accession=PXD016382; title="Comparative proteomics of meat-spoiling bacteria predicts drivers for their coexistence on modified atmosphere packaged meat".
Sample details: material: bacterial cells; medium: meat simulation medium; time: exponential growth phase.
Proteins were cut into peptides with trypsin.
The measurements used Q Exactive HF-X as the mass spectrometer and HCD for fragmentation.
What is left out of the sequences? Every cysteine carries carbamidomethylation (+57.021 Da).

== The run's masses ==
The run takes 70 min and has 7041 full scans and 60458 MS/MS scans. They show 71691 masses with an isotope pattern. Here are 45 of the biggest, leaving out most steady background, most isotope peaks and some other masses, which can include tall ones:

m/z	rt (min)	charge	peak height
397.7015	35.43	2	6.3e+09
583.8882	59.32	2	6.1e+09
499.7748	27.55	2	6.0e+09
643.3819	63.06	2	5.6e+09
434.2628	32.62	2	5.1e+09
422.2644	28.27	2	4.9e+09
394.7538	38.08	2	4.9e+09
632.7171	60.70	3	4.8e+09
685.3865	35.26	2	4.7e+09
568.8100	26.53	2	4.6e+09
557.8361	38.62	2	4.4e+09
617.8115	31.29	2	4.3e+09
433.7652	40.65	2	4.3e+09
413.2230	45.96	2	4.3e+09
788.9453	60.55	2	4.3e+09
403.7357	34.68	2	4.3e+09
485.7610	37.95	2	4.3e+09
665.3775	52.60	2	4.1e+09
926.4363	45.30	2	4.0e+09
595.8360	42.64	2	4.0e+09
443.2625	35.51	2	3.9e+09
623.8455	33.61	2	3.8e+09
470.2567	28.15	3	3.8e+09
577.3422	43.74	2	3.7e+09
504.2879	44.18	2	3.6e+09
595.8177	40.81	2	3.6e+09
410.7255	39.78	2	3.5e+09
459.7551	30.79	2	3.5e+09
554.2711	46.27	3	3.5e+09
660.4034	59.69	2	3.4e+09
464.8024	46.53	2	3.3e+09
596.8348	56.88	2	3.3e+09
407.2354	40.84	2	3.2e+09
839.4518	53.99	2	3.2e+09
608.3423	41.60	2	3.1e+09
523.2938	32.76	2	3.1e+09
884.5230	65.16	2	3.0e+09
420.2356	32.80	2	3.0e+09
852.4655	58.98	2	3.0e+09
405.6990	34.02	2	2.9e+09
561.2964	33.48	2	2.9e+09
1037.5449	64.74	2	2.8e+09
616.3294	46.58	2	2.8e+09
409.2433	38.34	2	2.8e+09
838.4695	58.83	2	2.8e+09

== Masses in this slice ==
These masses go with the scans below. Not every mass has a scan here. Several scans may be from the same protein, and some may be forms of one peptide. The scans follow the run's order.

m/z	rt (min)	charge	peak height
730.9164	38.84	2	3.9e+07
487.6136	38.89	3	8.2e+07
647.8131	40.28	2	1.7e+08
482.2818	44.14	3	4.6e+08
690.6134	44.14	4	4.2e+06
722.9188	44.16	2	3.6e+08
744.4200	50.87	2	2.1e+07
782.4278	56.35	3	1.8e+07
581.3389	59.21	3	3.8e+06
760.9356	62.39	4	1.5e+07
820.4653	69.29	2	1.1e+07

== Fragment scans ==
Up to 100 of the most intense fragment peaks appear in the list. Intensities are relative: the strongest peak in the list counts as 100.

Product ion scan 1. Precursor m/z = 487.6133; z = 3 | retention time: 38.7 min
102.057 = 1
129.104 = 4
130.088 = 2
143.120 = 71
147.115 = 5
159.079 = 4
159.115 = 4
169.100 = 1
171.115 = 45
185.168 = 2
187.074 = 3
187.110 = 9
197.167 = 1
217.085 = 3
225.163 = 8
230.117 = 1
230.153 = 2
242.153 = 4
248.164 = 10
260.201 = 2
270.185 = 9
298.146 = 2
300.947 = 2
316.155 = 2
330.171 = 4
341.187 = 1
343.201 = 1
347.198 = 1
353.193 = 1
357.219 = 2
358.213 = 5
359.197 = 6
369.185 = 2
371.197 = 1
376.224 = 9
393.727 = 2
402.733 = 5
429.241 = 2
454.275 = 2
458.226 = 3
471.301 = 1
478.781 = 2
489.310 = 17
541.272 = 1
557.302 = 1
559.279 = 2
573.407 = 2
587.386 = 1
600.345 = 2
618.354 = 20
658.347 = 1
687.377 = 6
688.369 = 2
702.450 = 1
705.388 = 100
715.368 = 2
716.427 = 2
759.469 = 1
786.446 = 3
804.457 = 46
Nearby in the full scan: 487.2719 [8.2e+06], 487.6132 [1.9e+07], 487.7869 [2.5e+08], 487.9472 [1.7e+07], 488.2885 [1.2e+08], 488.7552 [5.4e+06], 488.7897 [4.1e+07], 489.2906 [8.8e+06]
Proposed sequence: KPVEM(ox)TGESLIIK 90%
Identified fragments: y1 at 147.115, y2 at 260.201, y5 at 573.407, y6 at 702.450, y7 at 759.469, b4 at 454.275, y1-18 at 129.104, y1-17 at 130.088, imm E at 102.057

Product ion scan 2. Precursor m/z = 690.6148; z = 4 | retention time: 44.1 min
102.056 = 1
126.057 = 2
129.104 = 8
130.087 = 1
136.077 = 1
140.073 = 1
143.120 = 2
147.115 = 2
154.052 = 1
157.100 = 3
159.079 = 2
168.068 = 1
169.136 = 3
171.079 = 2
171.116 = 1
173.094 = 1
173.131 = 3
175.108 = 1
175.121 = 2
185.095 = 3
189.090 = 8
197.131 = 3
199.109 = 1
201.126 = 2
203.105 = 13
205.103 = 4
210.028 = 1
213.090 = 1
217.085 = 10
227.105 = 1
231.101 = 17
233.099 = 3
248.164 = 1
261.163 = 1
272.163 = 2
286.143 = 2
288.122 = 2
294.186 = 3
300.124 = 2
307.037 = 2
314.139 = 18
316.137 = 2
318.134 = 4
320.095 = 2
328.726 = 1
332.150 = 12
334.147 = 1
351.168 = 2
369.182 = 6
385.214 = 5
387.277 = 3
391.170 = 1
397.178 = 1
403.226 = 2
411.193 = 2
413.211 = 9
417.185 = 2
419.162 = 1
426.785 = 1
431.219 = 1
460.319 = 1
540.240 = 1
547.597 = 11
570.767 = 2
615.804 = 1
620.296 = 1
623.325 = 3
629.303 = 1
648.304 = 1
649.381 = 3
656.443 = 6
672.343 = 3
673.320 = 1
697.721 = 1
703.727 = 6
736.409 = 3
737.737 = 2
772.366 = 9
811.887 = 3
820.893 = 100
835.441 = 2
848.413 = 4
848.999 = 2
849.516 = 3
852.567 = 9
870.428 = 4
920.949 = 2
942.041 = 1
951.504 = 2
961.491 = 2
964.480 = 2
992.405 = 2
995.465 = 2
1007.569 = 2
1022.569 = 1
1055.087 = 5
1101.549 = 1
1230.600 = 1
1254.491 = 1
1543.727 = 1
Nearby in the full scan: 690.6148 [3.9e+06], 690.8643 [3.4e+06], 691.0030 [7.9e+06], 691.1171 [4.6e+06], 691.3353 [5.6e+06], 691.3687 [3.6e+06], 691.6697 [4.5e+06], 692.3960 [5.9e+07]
Proposed sequence: SETMTTPEGEPHTAHTTVPVPVIVTK 90%
Identified fragments: y1 at 147.115, y2 at 248.164, y4 at 460.319, y6 at 656.443, y6^2+ at 328.726, y8 at 852.567, y8^2+ at 426.785, y16^2+ at 848.999, y18^2+ at 942.041, y20^2+ at 1055.087, y20^3+ at 703.727, b2 at 217.085, b3 at 318.134, y1-18 at 129.104, y1-17 at 130.087, b3-18 at 300.124, a2 at 189.090, imm E at 102.056

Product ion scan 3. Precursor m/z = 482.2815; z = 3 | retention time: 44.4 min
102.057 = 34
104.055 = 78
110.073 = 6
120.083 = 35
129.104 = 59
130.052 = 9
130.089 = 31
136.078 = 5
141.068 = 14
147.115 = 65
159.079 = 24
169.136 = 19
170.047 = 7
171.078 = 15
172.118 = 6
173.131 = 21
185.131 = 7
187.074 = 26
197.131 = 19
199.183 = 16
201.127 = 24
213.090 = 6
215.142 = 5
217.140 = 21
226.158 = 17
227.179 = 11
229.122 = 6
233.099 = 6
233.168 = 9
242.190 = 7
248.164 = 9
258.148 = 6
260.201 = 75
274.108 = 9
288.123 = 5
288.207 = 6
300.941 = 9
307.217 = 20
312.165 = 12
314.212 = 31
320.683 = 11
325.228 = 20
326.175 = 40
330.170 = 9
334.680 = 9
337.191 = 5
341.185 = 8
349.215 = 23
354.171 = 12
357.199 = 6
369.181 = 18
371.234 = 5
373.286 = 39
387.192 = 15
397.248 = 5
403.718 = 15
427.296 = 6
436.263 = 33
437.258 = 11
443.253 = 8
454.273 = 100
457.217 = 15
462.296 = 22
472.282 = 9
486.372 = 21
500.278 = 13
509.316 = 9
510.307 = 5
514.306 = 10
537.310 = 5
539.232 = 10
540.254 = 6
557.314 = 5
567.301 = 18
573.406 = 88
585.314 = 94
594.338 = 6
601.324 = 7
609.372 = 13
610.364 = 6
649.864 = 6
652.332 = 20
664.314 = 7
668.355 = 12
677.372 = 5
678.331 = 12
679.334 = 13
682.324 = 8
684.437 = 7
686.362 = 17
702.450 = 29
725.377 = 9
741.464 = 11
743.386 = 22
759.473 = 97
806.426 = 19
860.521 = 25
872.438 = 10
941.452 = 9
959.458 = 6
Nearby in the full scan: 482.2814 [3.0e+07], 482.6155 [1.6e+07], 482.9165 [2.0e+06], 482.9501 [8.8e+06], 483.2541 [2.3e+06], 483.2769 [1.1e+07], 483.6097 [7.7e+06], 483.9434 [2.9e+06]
Against scan 1, the neutral mass is about 16.00 Da lighter. Shared peaks include scan 1's b4, y1, y2, y5, y6 and y7.
Proposed sequence: KPVEMTGESLIIK 99%
Identified fragments: y1 at 147.115, y2 at 260.201, y3 at 373.286, y4 at 486.372, y5 at 573.406, y6 at 702.450, y7 at 759.473, y8 at 860.521, b2 at 226.158, b3 at 325.228, b4 at 454.273, b5 at 585.314, b6 at 686.362, b7 at 743.386, b8 at 872.438, b9 at 959.458, b12^2+ at 649.864, y1-18 at 129.104, y1-17 at 130.089, y2-18 at 242.190, y6-18 at 684.437, y7-18 at 741.464, y7-18^2+ at 371.234, b3-18 at 307.217, b4-18 at 436.263, b5-18 at 567.301, b6-18 at 668.355, b6-18^2+ at 334.680, b7-18 at 725.377, b9-18 at 941.452, int TG-18 at 141.068, int TG at 159.079, int PV-28 at 169.136, int SL-28 at 173.131, int GE at 187.074, int PV at 197.131, int LI-28 at 199.183, int SL at 201.127, int LI at 227.179, int VE at 229.122, int MT at 233.099, int GES at 274.108, int TGE at 288.123, int SLI at 314.212, int PVE at 326.175, int ESL at 330.170, int GESL at 387.192, int SLII at 427.296, int ESLI at 443.253, int PVEM at 457.217, imm E at 102.057, imm M at 104.055

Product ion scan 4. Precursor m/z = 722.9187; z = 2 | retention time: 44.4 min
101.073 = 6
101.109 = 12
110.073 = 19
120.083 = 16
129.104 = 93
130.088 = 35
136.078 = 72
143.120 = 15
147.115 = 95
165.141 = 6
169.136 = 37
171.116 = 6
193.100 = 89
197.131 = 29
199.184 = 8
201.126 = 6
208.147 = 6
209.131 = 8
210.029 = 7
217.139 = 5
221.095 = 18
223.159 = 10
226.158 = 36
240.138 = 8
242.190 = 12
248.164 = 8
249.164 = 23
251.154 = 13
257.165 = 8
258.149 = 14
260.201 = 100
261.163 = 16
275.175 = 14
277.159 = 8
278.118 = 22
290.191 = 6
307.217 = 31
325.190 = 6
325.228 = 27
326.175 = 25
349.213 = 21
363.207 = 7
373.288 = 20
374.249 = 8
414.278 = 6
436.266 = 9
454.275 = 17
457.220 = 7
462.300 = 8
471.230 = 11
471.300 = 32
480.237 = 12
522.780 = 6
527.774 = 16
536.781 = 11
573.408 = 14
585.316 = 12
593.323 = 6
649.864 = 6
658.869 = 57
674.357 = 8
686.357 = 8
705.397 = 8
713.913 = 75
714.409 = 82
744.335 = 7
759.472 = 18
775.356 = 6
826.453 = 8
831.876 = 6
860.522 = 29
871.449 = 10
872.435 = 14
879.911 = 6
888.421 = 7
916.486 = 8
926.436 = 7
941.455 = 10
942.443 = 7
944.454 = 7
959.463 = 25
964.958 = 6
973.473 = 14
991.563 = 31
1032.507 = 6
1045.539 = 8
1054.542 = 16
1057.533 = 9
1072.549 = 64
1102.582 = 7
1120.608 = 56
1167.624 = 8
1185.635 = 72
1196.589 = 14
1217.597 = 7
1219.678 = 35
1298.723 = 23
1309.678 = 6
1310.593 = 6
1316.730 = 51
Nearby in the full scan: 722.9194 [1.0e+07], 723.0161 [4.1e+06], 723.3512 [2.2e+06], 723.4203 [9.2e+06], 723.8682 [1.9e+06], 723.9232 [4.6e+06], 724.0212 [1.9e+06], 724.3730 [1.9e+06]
Same neutral mass as scan 3, at another charge and at about the same time. Recurring here: that scan's b9, b12^2+, y1, y2, y3, y5, y7 and y8.
Proposed sequence: KPVEMTGESLIIK 99%
Identified fragments: y1 at 147.115, y2 at 260.201, y3 at 373.288, y5 at 573.408, y7 at 759.472, y8 at 860.522, y9 at 991.563, y10 at 1120.608, y11 at 1219.678, y12 at 1316.730, y12^2+ at 658.869, b2 at 226.158, b3 at 325.228, b4 at 454.275, b5 at 585.316, b6 at 686.357, b8 at 872.435, b9 at 959.463, b9^2+ at 480.237, b10 at 1072.549, b10^2+ at 536.781, b11 at 1185.635, b11^2+ at 593.323, b12 at 1298.723, b12^2+ at 649.864, y1-18 at 129.104, y1-17 at 130.088, y2-18 at 242.190, b2-18 at 208.147, b2-17 at 209.131, b3-18 at 307.217, b4-18 at 436.266, b9-18 at 941.455, b9-17 at 942.443, b9-18^2+ at 471.230, b10-18 at 1054.542, b10-18^2+ at 527.774, b11-18 at 1167.624, a1 at 101.109, prec-18^2+ at 713.913, prec-17^2+ at 714.409, int PV-28 at 169.136, int PV at 197.131, int SL at 201.126, int PVE at 326.175, int PVEM at 457.220

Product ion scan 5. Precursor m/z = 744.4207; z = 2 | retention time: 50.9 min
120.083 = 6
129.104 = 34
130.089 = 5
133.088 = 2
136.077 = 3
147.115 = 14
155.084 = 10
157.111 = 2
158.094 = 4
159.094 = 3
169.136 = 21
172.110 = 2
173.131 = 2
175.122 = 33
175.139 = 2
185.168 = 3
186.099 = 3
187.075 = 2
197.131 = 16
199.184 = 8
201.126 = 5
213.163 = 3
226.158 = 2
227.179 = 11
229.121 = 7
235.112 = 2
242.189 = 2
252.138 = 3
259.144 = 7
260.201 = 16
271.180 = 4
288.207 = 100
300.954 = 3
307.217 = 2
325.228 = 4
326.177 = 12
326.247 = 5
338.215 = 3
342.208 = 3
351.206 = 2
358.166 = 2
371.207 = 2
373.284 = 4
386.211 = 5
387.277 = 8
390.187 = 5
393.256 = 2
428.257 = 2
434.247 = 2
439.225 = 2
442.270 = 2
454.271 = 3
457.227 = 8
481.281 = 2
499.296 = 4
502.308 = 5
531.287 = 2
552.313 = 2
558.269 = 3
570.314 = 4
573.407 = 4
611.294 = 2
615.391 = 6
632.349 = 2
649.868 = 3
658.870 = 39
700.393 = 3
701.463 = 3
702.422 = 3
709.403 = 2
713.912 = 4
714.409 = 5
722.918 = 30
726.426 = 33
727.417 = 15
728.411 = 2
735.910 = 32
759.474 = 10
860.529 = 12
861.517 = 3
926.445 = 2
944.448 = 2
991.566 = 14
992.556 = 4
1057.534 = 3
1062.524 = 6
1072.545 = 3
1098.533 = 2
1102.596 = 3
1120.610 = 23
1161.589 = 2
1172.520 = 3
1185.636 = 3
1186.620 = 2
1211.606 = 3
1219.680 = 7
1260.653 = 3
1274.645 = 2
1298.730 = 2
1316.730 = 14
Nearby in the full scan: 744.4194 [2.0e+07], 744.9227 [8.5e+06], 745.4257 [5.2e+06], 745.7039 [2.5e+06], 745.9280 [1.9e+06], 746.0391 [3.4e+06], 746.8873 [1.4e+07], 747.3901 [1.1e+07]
Compared with scan 4, this peptide measures about 43.00 Da heavier. The peaks in common include that scan's y5, y7, y8, y9, y10, y11, y12 and y12^2+.
Proposed sequence: (carb)-KPVEMTGESLIIK 90%
Identified fragments: y1 at 147.115, y2 at 260.201, y3 at 373.284, y5 at 573.407, y7 at 759.474, y8 at 860.529, y9 at 991.566, y10 at 1120.610, y11 at 1219.680, y12 at 1316.730, y12^2+ at 658.870, b1 at 172.110, y1-18 at 129.104, y1-17 at 130.089, y2-18 at 242.189, y10-18 at 1102.596, y12-18 at 1298.730, y12-18^2+ at 649.868, b2-17 at 252.138, b3-17 at 351.206, b5-17 at 611.294, b10-17 at 1098.533, b11-17 at 1211.606, prec-17^2+ at 735.910, int PVE at 326.177, int PVEMT at 558.269

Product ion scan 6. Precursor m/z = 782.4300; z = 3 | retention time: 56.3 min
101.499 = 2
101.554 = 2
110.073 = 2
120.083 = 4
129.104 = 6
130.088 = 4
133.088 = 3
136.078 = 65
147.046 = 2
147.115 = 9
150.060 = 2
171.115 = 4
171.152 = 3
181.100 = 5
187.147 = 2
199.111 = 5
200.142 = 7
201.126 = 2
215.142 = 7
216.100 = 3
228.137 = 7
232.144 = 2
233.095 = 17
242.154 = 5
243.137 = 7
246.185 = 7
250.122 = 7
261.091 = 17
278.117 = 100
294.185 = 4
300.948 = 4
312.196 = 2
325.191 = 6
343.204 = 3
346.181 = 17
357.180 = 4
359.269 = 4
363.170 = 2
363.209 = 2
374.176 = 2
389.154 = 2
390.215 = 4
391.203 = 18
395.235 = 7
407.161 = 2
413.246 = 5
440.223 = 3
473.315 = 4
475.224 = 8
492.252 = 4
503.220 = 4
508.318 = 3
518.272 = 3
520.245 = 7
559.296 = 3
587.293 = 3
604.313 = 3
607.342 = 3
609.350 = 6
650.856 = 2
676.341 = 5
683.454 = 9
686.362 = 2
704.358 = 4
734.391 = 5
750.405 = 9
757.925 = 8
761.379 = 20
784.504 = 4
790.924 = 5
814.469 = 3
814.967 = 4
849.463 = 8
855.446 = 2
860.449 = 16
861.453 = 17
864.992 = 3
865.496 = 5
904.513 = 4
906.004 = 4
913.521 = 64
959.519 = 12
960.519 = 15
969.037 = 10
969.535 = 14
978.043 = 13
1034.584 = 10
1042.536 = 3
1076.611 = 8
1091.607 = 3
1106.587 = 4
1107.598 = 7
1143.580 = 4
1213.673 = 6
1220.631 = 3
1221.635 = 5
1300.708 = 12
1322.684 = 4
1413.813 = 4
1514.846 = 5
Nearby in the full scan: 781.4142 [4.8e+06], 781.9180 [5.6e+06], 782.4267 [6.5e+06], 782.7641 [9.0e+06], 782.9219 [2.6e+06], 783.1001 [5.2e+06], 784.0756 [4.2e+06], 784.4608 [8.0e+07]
Proposed sequence: YNIEPTITISHYETPLNLVK 99%
Identified fragments: y1 at 147.115, y2 at 246.185, y3 at 359.269, y4 at 473.315, y6 at 683.454, y7 at 784.504, y9 at 1076.611, y10 at 1213.673, y10^2+ at 607.342, y11 at 1300.708, y11^2+ at 650.856, y13 at 1514.846, y13^2+ at 757.925, y14^2+ at 814.469, y15^2+ at 864.992, y16^2+ at 913.521, y17^2+ at 978.043, y18^2+ at 1034.584, y19^2+ at 1091.607, b2 at 278.117, b3 at 391.203, b4 at 520.245, y1-18 at 129.104, y1-17 at 130.088, y16-18^2+ at 904.513, y17-18^2+ at 969.037, y17-17^2+ at 969.535, b2-17 at 261.091, b3-17 at 374.176, b4-17 at 503.220, a2 at 250.122, a3 at 363.209, a4 at 492.252, int PT-28 at 171.115, int PT-18 at 181.100, int TI-28 at 187.147, int PT at 199.111, int NI-28 at 200.142, int IS at 201.126, int TI at 215.142, int NI at 228.137, int IE at 243.137, int PTI-18 at 294.185, int PTI at 312.196, int PLN at 325.191, int NIE at 357.180, int PTIT at 413.246, imm H at 110.073, imm Y at 136.078, y14^2+ 13C at 814.967, y15^2+ 13C at 865.496

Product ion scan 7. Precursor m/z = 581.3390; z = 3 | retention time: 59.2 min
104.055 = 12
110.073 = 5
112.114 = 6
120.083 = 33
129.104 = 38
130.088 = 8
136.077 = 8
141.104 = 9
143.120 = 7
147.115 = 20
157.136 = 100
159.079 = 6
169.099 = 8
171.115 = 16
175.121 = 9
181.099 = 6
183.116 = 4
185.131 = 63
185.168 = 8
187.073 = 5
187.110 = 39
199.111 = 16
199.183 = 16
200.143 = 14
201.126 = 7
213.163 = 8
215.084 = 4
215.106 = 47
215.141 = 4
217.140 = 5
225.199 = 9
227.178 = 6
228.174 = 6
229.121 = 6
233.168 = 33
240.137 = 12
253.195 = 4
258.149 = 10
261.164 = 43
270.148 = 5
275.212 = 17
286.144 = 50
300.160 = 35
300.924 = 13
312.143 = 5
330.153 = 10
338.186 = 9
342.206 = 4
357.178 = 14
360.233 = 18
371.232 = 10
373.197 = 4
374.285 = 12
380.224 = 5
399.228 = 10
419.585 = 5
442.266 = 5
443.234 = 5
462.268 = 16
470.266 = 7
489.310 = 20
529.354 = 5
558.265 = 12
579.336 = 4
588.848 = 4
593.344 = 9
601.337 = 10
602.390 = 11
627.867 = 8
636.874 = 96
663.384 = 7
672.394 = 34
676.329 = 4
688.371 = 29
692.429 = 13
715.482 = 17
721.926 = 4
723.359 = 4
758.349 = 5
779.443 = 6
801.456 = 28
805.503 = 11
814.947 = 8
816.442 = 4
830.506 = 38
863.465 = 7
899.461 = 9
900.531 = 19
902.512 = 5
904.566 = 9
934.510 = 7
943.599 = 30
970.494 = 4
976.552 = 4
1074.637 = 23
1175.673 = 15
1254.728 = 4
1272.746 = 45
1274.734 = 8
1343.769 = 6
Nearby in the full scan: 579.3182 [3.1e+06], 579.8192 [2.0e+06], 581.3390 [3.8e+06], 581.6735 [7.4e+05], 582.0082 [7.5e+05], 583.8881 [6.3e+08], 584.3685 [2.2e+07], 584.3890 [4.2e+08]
Proposed sequence: LADVAPTMLDLLDVKK 99%
Identified fragments: y1 at 147.115, y2 at 275.212, y3 at 374.285, y4 at 489.310, y5 at 602.390, y6 at 715.482, y7 at 830.506, y8 at 943.599, y9 at 1074.637, y10 at 1175.673, y11 at 1272.746, y11^2+ at 636.874, y12 at 1343.769, y12^2+ at 672.394, y13^2+ at 721.926, y14^2+ at 779.443, b2 at 185.131, b3 at 300.160, b4 at 399.228, b5 at 470.266, y1-18 at 129.104, y1-17 at 130.088, y10-18^2+ at 579.336, y11-18 at 1254.728, y11-18^2+ at 627.867, y12-18^2+ at 663.384, a2 at 157.136, a4 at 371.232, int AP-28 at 141.104, int VA-28 at 143.120, int AD-28 at 159.079, int AP at 169.099, int VA at 171.115, int PT-18 at 181.099, int AD at 187.073, int DV-28 at 187.110, int PT at 199.111, int LL-28 at 199.183, int LD-28 at 201.126, int DV at 215.106, int LL at 227.178, int VK at 228.174, int LD at 229.121, int APT at 270.148, int ADV at 286.144, int PTM-18 at 312.143, int PTM at 330.153, int LDL at 342.206, int PTMLD at 558.265, imm M at 104.055

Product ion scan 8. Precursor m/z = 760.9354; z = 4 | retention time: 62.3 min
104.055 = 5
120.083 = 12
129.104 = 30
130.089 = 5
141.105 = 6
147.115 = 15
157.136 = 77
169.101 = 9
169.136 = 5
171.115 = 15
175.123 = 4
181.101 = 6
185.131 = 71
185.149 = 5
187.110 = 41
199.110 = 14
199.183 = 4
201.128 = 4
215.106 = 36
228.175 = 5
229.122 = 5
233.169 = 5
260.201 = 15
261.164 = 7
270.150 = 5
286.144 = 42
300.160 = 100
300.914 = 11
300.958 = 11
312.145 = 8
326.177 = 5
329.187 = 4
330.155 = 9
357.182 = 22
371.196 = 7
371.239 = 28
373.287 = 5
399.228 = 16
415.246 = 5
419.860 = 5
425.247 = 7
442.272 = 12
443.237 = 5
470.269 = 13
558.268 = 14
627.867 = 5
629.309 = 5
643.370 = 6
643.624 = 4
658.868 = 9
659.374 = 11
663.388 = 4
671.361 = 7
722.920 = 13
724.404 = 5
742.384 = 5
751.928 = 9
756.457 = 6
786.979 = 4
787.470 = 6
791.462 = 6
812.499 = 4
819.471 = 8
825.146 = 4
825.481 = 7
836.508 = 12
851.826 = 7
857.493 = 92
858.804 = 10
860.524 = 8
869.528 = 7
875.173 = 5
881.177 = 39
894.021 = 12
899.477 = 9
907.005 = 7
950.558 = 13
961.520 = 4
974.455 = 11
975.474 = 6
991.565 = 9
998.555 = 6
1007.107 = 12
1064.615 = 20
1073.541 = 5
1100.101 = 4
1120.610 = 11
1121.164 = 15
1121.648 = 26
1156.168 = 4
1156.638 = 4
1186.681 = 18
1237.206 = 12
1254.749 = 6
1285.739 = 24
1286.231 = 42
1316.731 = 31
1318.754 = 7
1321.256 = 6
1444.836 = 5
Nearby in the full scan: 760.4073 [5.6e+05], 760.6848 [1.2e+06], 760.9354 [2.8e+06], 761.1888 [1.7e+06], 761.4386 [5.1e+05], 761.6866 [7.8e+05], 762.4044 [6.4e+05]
Proposed sequence: LADVAPTMLDLLDVKKPVEMTGESLIIK via the M+1 peak 99%
Identified fragments: y1 at 147.115, y2 at 260.201, y3 at 373.287, y8 at 860.524, y9 at 991.565, y10 at 1120.610, y12 at 1316.731, y12^2+ at 658.868, y13 at 1444.836, y13^2+ at 722.920, y15^2+ at 836.508, y16^2+ at 894.021, y17^2+ at 950.558, y18^2+ at 1007.107, y19^2+ at 1064.615, y20^2+ at 1121.164, y21^2+ at 1186.681, y21^3+ at 791.462, y22^2+ at 1237.206, y22^3+ at 825.146, y23^2+ at 1285.739, y23^3+ at 857.493, y24^2+ at 1321.256, y24^3+ at 881.177, b2 at 185.131, b3 at 300.160, b4 at 399.228, b5 at 470.269, y1-18 at 129.104, y1-17 at 130.089, y7-18^2+ at 371.239, a2 at 157.136, a5 at 442.272, int AP-28 at 141.105, int AP at 169.101, int VA at 171.115, int PT-18 at 181.101, int DV-28 at 187.110, int PT at 199.110, int SL at 201.128, int DV at 215.106, int VK at 228.175, int LD at 229.122, int APT at 270.150, int ADV at 286.144, int PTM-18 at 312.145, int PVE at 326.177, int PTM at 330.155, int ADVA at 357.182, int PTML at 443.237, int PTMLD at 558.268, imm M at 104.055, y12^2+ 13C at 659.374, y22^3+ 13C at 825.481, y23^2+ 13C at 1286.231

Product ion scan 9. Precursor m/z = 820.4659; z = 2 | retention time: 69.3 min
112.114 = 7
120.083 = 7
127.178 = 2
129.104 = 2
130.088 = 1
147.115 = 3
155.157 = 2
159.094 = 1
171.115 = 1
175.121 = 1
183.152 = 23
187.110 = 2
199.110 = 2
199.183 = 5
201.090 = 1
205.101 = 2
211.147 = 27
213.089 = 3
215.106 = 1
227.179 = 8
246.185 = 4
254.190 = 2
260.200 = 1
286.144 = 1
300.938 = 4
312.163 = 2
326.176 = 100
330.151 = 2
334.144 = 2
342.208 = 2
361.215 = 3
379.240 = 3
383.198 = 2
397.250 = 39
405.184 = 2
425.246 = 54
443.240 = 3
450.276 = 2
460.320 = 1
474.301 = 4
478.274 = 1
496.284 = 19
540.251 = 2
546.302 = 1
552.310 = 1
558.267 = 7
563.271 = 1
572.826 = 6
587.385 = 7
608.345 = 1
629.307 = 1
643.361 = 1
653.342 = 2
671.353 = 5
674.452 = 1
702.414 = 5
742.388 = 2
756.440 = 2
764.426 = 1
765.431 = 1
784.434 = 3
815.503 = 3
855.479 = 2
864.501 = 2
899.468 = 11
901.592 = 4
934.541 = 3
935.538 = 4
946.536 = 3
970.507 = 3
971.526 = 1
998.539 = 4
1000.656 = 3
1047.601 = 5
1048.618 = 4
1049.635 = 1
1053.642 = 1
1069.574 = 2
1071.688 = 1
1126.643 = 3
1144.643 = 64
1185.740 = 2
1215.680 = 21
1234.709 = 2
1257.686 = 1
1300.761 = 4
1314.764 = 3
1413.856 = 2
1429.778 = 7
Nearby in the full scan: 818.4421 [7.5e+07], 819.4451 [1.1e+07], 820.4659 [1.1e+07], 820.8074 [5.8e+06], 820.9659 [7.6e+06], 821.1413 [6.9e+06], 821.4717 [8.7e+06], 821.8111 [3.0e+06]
Proposed sequence: (+26)-LADVAPTMLDLLDVK 85% / other 15%
Identified fragments: y1 at 147.115, y2 at 246.185, y3 at 361.215, y4 at 474.301, y5 at 587.385, y6 at 702.414, y7 at 815.503, y8 at 946.536, y10 at 1144.643, y10^2+ at 572.826, y11 at 1215.680, y11^2+ at 608.345, y12 at 1314.764, y13 at 1429.778, b2 at 211.147, b3 at 326.176, b4 at 425.246, b5 at 496.284, y1-18 at 129.104, y1-17 at 130.088, y10-18 at 1126.643, b5-18 at 478.274, a1 at 112.114, a2 at 183.152, a4 at 397.250, int VA at 171.115, int DV-28 at 187.110, int PT at 199.110, int LL-28 at 199.183, int DV at 215.106, int LL at 227.179, int ADV at 286.144, int PTM at 330.151, int LDL at 342.208, int DVAP at 383.198, int PTML at 443.240, int PTMLD at 558.267, int PTMLDL at 671.353

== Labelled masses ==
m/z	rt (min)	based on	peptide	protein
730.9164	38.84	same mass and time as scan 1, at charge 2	KPVEM(ox)TGESLIIK	pgm
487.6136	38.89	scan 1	KPVEM(ox)TGESLIIK	pgm
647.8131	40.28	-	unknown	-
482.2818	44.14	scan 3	KPVEMTGESLIIK	pgm
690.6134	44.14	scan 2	SETMTTPEGEPHTAHTTVPVPVIVTK	pgm
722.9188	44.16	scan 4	KPVEMTGESLIIK	pgm
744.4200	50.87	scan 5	(carb)-KPVEMTGESLIIK	pgm
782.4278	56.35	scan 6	YNIEPTITISHYETPLNLVK	Glycoside hydrolase family 1 protein (A0A291C192)
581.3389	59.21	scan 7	LADVAPTMLDLLDVKK	pgm
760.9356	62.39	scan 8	LADVAPTMLDLLDVKKPVEMTGESLIIK via the M+1 peak	pgm
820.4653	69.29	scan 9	(+26)-LADVAPTMLDLLDVK	pgm

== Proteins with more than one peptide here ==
- Scans 1, 2, 3, 4, 5, 7, 8 and 9: 5 peptides of 2,3-bisphosphoglycerate-independent phosphoglycerate mutase (pgm, A0A2X0R8V4). These scans cover residues 446-471 and 482-509 of its 509 residues.